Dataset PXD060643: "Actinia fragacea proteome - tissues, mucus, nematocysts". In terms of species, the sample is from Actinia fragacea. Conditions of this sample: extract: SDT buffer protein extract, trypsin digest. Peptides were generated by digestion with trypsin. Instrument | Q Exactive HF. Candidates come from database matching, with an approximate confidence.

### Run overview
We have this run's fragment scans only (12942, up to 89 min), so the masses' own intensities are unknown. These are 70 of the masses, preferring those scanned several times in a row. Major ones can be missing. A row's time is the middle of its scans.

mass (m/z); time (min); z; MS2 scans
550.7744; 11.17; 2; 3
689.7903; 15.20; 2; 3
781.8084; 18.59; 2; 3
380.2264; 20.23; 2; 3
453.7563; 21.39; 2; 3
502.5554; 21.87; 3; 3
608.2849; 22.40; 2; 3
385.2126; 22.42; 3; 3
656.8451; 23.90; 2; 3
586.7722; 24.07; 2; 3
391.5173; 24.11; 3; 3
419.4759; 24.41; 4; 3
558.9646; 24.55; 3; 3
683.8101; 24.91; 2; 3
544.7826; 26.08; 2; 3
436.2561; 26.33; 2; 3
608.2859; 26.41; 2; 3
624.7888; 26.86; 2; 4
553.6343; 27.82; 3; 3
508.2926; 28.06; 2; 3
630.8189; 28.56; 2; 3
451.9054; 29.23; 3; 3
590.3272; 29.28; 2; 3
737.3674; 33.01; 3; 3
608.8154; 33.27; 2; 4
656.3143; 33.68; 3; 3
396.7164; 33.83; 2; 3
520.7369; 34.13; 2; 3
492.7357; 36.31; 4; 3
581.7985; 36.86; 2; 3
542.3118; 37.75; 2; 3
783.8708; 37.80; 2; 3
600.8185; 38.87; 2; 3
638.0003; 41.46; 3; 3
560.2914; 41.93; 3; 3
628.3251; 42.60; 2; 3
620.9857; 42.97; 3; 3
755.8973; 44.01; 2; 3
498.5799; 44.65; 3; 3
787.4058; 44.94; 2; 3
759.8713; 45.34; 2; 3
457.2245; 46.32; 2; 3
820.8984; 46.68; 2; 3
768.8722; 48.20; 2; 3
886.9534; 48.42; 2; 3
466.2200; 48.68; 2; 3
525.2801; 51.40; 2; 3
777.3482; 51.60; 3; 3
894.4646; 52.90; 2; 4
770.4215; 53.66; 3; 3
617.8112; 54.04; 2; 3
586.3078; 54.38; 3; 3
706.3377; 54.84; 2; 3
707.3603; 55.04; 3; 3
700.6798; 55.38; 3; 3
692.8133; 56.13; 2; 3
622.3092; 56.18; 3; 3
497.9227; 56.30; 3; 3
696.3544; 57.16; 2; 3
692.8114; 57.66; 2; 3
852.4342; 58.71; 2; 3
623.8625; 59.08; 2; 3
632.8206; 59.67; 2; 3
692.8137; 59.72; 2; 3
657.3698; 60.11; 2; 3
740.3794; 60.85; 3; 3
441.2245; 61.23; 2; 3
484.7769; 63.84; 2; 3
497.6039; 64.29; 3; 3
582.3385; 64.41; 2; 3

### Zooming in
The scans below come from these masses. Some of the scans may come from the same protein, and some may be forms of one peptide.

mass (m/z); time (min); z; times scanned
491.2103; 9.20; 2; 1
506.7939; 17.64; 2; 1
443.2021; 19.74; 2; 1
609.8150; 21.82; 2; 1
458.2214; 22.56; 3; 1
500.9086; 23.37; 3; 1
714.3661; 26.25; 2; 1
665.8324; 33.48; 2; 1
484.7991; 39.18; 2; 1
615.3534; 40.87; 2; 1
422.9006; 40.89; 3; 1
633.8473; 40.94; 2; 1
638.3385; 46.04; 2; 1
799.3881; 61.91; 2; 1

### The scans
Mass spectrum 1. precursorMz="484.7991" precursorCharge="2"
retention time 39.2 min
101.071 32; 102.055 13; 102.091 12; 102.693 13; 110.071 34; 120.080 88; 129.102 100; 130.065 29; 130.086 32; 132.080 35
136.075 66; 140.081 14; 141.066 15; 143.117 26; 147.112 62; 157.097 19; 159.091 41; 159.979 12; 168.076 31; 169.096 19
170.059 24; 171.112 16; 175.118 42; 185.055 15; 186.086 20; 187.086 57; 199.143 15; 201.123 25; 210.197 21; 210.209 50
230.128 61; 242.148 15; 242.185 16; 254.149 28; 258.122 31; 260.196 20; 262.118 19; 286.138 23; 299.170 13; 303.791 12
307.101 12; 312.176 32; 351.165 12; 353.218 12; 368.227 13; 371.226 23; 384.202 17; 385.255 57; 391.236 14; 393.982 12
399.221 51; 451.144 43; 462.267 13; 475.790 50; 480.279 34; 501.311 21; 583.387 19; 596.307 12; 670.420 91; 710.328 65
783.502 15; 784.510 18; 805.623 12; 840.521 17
Peak labels: 101.071 = a1; 168.076 = b2-H2O; 175.118 = y1; 186.086 = b2; 299.170 = b3; 368.227 = y3-NH3; 385.255 = y3; 475.790 = precursor-H2O²⁺; 583.387 = y5; 670.420 = y6; 783.502 = y7; 840.521 = y8
Matches:
- QGISVVPLR - very likely, 90%
From: Xanthine dehydrogenase/oxidase-like (LOC116298401, A0A6P8ICI0, Actinia tenebrosa)

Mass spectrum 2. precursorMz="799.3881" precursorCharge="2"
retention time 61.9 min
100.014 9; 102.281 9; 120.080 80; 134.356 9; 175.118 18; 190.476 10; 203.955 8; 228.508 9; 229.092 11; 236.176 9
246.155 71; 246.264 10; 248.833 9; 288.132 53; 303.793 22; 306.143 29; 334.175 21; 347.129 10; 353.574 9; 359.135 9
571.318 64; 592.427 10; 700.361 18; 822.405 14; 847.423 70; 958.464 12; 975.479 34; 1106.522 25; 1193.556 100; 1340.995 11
Peak labels: 120.080 = imm. F; 175.118 = y1; 246.155 = y2; 288.132 = b3-H2O; 306.143 = b3; 334.175 = internal SFV; 571.318 = y5; 700.361 = y6; 847.423 = y7; 958.464 = y8-NH3; 975.479 = y8; 1106.522 = y9; 1193.556 = y10
Matches:
- ASFVSMQFEPLDAR - near certain, 99%
From: glutamyl aminopeptidase (LOC116299877, A0A6P8I8R5, Actinia tenebrosa)

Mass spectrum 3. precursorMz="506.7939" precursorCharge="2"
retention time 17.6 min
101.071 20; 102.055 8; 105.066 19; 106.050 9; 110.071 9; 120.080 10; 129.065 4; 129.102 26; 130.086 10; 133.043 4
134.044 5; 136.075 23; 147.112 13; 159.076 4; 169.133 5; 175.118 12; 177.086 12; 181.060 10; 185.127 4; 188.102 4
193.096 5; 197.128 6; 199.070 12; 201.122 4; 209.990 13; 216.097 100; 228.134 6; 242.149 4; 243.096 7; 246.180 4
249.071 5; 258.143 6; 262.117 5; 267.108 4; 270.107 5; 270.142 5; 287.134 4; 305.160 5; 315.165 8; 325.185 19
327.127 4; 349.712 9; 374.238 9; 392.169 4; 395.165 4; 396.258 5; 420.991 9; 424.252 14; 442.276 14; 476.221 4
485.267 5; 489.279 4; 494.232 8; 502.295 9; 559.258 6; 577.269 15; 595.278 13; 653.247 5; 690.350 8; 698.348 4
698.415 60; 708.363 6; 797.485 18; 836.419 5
Peak labels: 101.071 = imm. Q; 129.102 = y1-H2O; 130.086 = y1-NH3; 147.112 = y1; 188.102 = a2; 199.070 = b2-NH3; 216.097 = b2; 258.143 = y2-NH3; 315.165 = b3; 325.185 = internal QVP; 349.712 = y6²⁺; 374.238 = y3; 424.252 = internal QVPV; 485.267 = y4-NH3; 502.295 = y4; 698.415 = y6; 797.485 = y7
Matches:
- SQVPVQVQK - near certain, 98%
From: omega-amidase (LOC116303777, A0A6P8ISN6, Actinia tenebrosa)

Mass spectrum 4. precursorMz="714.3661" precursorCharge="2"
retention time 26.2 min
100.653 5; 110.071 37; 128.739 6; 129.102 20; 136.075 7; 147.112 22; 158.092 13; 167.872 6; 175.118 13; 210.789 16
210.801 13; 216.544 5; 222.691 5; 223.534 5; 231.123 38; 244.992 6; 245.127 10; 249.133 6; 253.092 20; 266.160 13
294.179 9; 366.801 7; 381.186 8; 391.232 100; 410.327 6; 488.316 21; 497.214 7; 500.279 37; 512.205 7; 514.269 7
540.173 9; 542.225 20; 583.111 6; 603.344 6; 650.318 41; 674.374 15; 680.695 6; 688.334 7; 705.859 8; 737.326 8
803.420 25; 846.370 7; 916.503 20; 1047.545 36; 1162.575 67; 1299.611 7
Peak labels: 110.071 = imm. H; 158.092 = y1-NH3; 175.118 = y1; 249.133 = b2-NH3; 253.092 = internal HD; 266.160 = b2; 381.186 = b3; 488.316 = y4; 497.214 = internal HDML; 603.344 = y5; 650.318 = y11²⁺; 674.374 = y6; 737.326 = b6-NH3; 803.420 = y7; 916.503 = y8; 1047.545 = y9; 1162.575 = y10
Matches:
- KHDMLEADVITR - near certain, 99%
From: Spectrin alpha chain, non-erythrocytic 1-like (LOC116308157, A0A6P8J9G7, Actinia tenebrosa)

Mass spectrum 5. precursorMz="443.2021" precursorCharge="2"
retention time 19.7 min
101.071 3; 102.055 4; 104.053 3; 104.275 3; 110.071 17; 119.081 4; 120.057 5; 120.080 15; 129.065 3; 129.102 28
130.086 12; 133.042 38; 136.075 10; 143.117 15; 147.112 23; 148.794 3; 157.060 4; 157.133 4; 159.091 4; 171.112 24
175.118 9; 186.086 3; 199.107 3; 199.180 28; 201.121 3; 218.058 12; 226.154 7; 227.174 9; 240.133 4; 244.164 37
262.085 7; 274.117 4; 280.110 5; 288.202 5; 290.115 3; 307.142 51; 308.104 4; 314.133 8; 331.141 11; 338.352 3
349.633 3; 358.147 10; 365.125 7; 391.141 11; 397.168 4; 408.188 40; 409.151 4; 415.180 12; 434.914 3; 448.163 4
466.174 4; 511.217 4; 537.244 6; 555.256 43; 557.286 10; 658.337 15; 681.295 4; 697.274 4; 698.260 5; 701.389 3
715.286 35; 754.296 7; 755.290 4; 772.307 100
Peak labels: 120.080 = imm. F; 129.102 = y1-H2O; 130.086 = y1-NH3; 133.042 = imm. C(cam); 143.117 = a2; 147.112 = y1; 171.112 = b2; 218.058 = internal GC(cam); 262.085 = internal TC(cam); 280.110 = internal C(cam)F-CO; 290.115 = y2-NH3; 307.142 = y2; 308.104 = internal C(cam)F; 331.141 = b3; 349.633 = y5-NH3²⁺; 358.147 = y5²⁺; 365.125 = internal GC(cam)F; 391.141 = internal C(cam)FT-H2O; 408.188 = y3; 409.151 = internal C(cam)FT; 466.174 = internal GC(cam)FT; 537.244 = y4-H2O; 555.256 = y4; 697.274 = y5-H2O; 698.260 = y5-NH3; 715.286 = y5; 754.296 = y6-H2O; 772.307 = y6
Matches:
- LGC(cam)FTC(cam)K - near certain, 99%
From: Cysteine and glycine-rich protein 2-like (LOC116288088, A0A6P8HDN9, Actinia tenebrosa)

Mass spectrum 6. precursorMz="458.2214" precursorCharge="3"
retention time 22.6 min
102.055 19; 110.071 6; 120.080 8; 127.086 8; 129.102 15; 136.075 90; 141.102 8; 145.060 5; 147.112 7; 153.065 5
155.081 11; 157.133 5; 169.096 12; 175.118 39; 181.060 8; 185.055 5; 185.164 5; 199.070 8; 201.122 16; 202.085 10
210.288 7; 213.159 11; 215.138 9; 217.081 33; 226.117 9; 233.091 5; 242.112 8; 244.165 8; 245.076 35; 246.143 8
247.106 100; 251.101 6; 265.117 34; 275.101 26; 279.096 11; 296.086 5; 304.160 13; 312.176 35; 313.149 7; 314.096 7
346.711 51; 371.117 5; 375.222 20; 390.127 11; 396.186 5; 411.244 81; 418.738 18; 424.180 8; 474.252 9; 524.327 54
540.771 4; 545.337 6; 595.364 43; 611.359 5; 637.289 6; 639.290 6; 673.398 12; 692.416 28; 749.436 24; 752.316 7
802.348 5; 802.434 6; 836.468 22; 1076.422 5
Peak labels: 102.055 = a1; 110.071 = imm. H; 127.086 = internal GP-CO; 136.075 = imm. Y; 141.102 = internal PA-CO; 145.060 = internal SG; 155.081 = internal GP; 169.096 = internal PA; 175.118 = y1; 185.164 = internal IV-CO; 199.070 = internal ES-H2O; 213.159 = internal IV; 217.081 = internal ES; 226.117 = internal GPA; 242.112 = internal SGP; 245.076 = internal DE; 251.101 = internal YD-CO; 265.117 = a2; 275.101 = b2-H2O; 279.096 = internal YD; 312.176 = y2; 313.149 = internal SGPA; 346.711 = y6²⁺; 375.222 = y7²⁺; 390.127 = b3-H2O; 411.244 = y3; 418.738 = y8²⁺; 474.252 = y9-H2O²⁺; 524.327 = y4; 540.771 = y10²⁺; 595.364 = y5; 692.416 = y6; 749.436 = y7; 836.468 = y8
Matches:
- EYDESGPAIVHR - near certain, 99%
From: a variant or close relative of Actin, cytoplasmic-like (LOC116301916, A0A6P8IJM9, Actinia tenebrosa)

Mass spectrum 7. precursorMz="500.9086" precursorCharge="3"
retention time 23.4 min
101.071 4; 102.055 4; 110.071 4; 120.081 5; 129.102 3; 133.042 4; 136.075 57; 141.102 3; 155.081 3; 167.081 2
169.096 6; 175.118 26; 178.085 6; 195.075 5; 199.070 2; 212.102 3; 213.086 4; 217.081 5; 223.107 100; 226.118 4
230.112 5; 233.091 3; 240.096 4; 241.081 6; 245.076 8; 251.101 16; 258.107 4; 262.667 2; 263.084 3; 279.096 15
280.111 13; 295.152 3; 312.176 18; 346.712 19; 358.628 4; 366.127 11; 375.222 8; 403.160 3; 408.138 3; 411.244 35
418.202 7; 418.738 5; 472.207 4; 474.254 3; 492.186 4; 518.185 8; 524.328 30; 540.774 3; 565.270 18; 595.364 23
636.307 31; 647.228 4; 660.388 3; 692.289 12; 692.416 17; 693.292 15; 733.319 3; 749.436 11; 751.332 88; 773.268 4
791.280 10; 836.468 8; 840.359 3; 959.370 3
Against scan 6, this peptide measures about 128.06 Da heavier. The peaks in common include that scan's y5, y6, y6²⁺, y7, y7²⁺, y8, y8²⁺ and y10²⁺.
Peak labels: 101.071 = a1; 102.055 = imm. E; 110.071 = imm. H; 136.075 = imm. Y; 141.102 = internal PA-CO; 155.081 = internal GP; 169.096 = internal PA; 175.118 = y1; 199.070 = internal ES-H2O; 217.081 = internal ES; 226.118 = internal GPA; 230.112 = a2; 240.096 = b2-H2O; 241.081 = b2-NH3; 245.076 = internal DE; 251.101 = internal YD-CO; 258.107 = b2; 262.667 = y4²⁺; 279.096 = internal YD; 295.152 = y2-NH3; 312.176 = y2; 346.712 = y6²⁺; 375.222 = y7²⁺; 403.160 = b3-H2O; 408.138 = internal EYD; 411.244 = y3; 418.738 = y8²⁺; 474.254 = y9-H2O²⁺; 518.185 = b4-H2O; 524.328 = y4; 540.774 = y10²⁺; 595.364 = y5; 647.228 = b5-H2O; 692.416 = y6; 749.436 = y7; 791.280 = b7-H2O; 836.468 = y8; 959.370 = b9-H2O
Matches:
- QEYDESGPAIVHR - near certain, 99%
From: a variant or close relative of Actin, cytoplasmic-like (LOC116301916, A0A6P8IJM9, Actinia tenebrosa)

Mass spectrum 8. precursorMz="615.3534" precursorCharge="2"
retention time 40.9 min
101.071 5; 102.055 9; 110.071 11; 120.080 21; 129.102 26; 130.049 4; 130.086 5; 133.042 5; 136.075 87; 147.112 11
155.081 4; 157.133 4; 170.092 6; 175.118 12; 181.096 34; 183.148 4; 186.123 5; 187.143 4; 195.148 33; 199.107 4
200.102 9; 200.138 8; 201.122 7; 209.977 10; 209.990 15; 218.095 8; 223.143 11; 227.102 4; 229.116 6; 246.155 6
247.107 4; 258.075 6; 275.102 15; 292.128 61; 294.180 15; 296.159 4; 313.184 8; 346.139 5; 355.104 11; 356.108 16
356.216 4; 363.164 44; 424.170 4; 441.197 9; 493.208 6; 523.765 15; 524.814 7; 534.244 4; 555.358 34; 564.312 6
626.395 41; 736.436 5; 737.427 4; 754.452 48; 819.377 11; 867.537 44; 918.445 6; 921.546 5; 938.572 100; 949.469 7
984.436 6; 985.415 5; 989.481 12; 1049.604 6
Peak labels: 101.071 = imm. Q; 136.075 = imm. Y; 175.118 = y1; 200.102 = internal QA; 246.155 = y2; 275.102 = b2-NH3; 292.128 = b2; 313.184 = internal QAL; 346.139 = b3-NH3; 363.164 = b3; 555.358 = y5; 626.395 = y6; 737.427 = y7-NH3; 754.452 = y7; 867.537 = y8; 921.546 = y9-NH3; 938.572 = y9; 1049.604 = y10-NH3
Matches:
- YQALQAPLVAR - near certain, 99%
From: Spectrin alpha chain, non-erythrocytic 1-like (LOC116308157, A0A6P8J9G7, Actinia tenebrosa)

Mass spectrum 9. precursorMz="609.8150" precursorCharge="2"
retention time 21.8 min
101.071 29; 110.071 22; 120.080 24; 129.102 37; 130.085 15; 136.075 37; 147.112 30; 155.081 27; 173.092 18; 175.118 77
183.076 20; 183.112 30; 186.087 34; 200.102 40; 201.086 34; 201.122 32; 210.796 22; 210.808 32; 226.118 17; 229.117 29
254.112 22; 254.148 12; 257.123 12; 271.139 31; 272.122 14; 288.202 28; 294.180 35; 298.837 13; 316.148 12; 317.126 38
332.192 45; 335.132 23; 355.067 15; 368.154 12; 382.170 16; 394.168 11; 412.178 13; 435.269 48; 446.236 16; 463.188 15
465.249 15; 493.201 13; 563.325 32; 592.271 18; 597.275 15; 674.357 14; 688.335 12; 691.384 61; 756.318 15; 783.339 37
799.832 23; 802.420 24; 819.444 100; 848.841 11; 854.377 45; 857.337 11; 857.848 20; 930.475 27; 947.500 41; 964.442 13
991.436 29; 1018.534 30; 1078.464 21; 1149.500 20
Peak labels: 101.071 = imm. Q; 120.080 = imm. F; 173.092 = a2; 175.118 = y1; 183.076 = b2-H2O; 201.086 = b2; 254.112 = b3-H2O; 271.139 = internal AAQ; 272.122 = b3; 288.202 = y2; 382.170 = b4-H2O; 435.269 = y3; 563.325 = y4; 674.357 = y5-NH3; 691.384 = y5; 802.420 = y6-NH3; 819.444 = y6; 930.475 = y7-NH3; 947.500 = y7; 1018.534 = y8
Matches:
- EAAQQQQFIR - near certain, 99%
From: Spectrin alpha chain, non-erythrocytic 1-like (LOC116308157, A0A6P8J9G7, Actinia tenebrosa)

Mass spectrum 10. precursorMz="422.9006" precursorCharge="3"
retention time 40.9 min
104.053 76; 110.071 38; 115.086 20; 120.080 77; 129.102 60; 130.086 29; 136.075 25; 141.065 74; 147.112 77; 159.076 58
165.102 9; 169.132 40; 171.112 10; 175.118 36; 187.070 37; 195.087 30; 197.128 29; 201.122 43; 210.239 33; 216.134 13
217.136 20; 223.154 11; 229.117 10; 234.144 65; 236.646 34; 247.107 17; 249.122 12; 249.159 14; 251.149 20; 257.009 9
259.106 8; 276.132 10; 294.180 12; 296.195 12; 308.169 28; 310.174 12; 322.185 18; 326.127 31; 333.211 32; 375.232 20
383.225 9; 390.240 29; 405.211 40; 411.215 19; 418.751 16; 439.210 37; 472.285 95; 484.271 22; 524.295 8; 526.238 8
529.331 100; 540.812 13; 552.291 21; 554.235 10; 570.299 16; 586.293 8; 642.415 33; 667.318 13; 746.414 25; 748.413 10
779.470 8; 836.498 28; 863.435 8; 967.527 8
Peak labels: 104.053 = imm. M; 110.071 = imm. H; 129.102 = y1-H2O; 130.086 = y1-NH3; 147.112 = y1; 159.076 = a2; 187.070 = b2; 216.134 = y2-H2O; 234.144 = y2; 296.195 = internal PVV; 308.169 = internal GHL; 326.127 = internal MGH; 333.211 = y3; 383.225 = internal PVVS; 390.240 = y7²⁺; 418.751 = y8²⁺; 439.210 = internal LMGH; 484.271 = y9²⁺; 529.331 = y5; 540.812 = y10²⁺; 642.415 = y6; 779.470 = y7; 836.498 = y8; 967.527 = y9
Matches:
- ADLMGHLPVVSK - near certain, 99%
From: Aminopeptidase N-like (LOC116293747, A0A6P8HWU7, Actinia tenebrosa)

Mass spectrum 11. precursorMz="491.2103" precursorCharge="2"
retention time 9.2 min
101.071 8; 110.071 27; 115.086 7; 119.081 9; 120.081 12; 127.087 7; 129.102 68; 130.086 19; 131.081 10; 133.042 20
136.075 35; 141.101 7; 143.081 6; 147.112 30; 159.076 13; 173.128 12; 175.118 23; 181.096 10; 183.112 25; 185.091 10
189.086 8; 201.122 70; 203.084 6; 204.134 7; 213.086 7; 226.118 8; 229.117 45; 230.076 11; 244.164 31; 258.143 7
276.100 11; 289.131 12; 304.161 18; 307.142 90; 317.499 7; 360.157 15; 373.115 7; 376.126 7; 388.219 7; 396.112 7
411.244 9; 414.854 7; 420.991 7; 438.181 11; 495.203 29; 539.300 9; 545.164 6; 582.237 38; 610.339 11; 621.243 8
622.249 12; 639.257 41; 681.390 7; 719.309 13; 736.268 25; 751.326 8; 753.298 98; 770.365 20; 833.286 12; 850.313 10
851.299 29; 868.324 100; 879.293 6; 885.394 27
Peak labels: 129.102 = y1-H2O; 130.086 = y1-NH3; 133.042 = imm. C(cam); 147.112 = y1; 201.122 = a2; 229.117 = b2; 230.076 = internal DN; 276.100 = internal SGM; 289.131 = y2-H2O; 307.142 = y2; 438.181 = y3; 495.203 = y4; 582.237 = y5; 621.243 = y6-H2O; 639.257 = y6; 736.268 = y7-NH3; 753.298 = y7; 850.313 = y8-H2O; 851.299 = y8-NH3; 868.324 = y8
Matches:
- IDNGSGMC(cam)K - toss-up, 50%
- LDNGSGMC(cam)K - toss-up, 50%
From: a variant or close relative of Actin, cytoplasmic-like (LOC116301916, A0A6P8IJM9, Actinia tenebrosa)

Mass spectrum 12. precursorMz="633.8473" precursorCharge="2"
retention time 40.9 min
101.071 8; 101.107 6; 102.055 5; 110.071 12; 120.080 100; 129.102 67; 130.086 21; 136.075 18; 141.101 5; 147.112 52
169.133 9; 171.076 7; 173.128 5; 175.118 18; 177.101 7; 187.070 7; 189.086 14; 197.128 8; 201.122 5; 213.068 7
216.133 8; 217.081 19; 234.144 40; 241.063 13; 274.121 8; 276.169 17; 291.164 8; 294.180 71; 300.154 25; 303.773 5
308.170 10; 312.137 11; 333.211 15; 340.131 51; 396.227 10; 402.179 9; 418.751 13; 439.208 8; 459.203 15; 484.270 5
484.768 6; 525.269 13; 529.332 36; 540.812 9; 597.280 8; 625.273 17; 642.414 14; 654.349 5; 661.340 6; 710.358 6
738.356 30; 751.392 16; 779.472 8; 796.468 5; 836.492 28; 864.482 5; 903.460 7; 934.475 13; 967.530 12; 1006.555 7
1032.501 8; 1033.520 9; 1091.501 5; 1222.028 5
Same neutral mass as scan 10, at another charge and at about the same time. Shared peaks include scan 10's y5, y6, y7, y8, y8²⁺, y9, y9²⁺ and y10²⁺.
Peak labels: 101.107 = imm. K; 110.071 = imm. H; 129.102 = y1-H2O; 130.086 = y1-NH3; 147.112 = y1; 187.070 = b2; 216.133 = y2-H2O; 234.144 = y2; 300.154 = b3; 308.170 = internal GHL; 333.211 = y3; 418.751 = y8²⁺; 439.208 = internal LMGH; 484.270 = y9²⁺; 484.768 = y9²⁺ isotope; 529.332 = y5; 540.812 = y10²⁺; 597.280 = a6; 625.273 = b6; 642.414 = y6; 710.358 = a7; 738.356 = b7; 779.472 = y7; 836.492 = y8; 934.475 = b9; 967.530 = y9
Matches:
- ADLMGHLPVVSK - near certain, 99%
From: Aminopeptidase N-like (LOC116293747, A0A6P8HWU7, Actinia tenebrosa)

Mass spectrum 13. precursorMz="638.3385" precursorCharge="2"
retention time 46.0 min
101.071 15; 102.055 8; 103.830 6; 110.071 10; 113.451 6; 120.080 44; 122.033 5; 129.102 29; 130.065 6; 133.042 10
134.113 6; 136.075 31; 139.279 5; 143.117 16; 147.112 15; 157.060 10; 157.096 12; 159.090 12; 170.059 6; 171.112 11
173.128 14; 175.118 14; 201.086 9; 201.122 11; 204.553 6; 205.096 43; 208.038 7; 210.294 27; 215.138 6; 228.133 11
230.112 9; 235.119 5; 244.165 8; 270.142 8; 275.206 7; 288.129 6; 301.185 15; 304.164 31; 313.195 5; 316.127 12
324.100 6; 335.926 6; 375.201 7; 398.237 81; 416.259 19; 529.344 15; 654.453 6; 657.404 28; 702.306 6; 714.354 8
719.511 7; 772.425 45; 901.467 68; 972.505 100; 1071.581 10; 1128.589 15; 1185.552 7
Peak labels: 101.071 = imm. Q; 102.055 = imm. E; 120.080 = imm. F; 129.102 = internal GV-CO; 143.117 = internal VA-CO; 157.096 = internal GV; 171.112 = internal VA; 175.118 = y1; 201.086 = internal AE; 205.096 = b2; 228.133 = internal GVA; 304.164 = b3; 375.201 = b4; 416.259 = y3; 529.344 = y4; 657.404 = y5; 772.425 = y6; 901.467 = y7; 972.505 = y8; 1071.581 = y9; 1128.589 = y10
Matches:
- FGVAEDQIQLR - near certain, 99%
From: Valine--tRNA ligase (LOC116300703, A0A6P8IFF6, Actinia tenebrosa)

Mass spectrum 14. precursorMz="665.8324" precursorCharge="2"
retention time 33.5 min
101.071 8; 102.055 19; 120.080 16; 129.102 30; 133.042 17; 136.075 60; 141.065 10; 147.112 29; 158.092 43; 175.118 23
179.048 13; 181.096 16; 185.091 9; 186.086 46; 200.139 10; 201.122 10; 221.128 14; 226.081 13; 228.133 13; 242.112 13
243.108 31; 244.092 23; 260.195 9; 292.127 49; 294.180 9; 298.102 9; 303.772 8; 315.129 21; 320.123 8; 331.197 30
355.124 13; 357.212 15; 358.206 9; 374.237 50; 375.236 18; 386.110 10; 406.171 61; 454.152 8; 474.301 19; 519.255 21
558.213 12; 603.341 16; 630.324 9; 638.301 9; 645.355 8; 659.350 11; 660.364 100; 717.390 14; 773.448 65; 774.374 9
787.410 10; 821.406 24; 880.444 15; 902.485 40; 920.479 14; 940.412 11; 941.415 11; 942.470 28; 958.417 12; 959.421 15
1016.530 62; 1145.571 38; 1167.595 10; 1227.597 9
Peak labels: -
Matches: unknown

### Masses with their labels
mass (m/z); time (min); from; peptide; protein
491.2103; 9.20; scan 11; IDNGSGMC(cam)K (I or L uncertain); a variant or close relative of Actin, cytoplasmic-like (A0A6P8IJM9)
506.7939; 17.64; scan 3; SQVPVQVQK; omega-amidase (A0A6P8ISN6)
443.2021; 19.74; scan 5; LGC(cam)FTC(cam)K; Cysteine and glycine-rich protein 2-like (A0A6P8HDN9)
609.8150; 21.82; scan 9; EAAQQQQFIR; Spectrin alpha chain, non-erythrocytic 1-like (A0A6P8J9G7)
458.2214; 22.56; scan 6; EYDESGPAIVHR; a variant or close relative of Actin, cytoplasmic-like (A0A6P8IJM9)
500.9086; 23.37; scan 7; QEYDESGPAIVHR; a variant or close relative of Actin, cytoplasmic-like (A0A6P8IJM9)
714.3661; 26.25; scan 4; KHDMLEADVITR; Spectrin alpha chain, non-erythrocytic 1-like (A0A6P8J9G7)
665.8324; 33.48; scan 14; unknown; -
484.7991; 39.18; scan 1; QGISVVPLR; Xanthine dehydrogenase/oxidase-like (A0A6P8ICI0)
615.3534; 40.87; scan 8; YQALQAPLVAR; Spectrin alpha chain, non-erythrocytic 1-like (A0A6P8J9G7)
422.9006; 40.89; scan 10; ADLMGHLPVVSK; Aminopeptidase N-like (A0A6P8HWU7)
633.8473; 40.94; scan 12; ADLMGHLPVVSK; Aminopeptidase N-like (A0A6P8HWU7)
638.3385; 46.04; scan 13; FGVAEDQIQLR; Valine--tRNA ligase (A0A6P8IFF6)
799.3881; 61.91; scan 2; ASFVSMQFEPLDAR; glutamyl aminopeptidase (A0A6P8I8R5)

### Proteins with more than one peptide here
- Scans 4, 8 and 9: 3 peptides of Spectrin alpha chain, non-erythrocytic 1-like (LOC116308157, A0A6P8J9G7, Actinia tenebrosa). These scans cover residues 679-688, 722-733 and 769-779 of its 2414 residues.
- Scans 6, 7 and 11: 3 peptides of Actin, cytoplasmic-like (LOC116301916, A0A6P8IJM9, Actinia tenebrosa) or of its close relatives.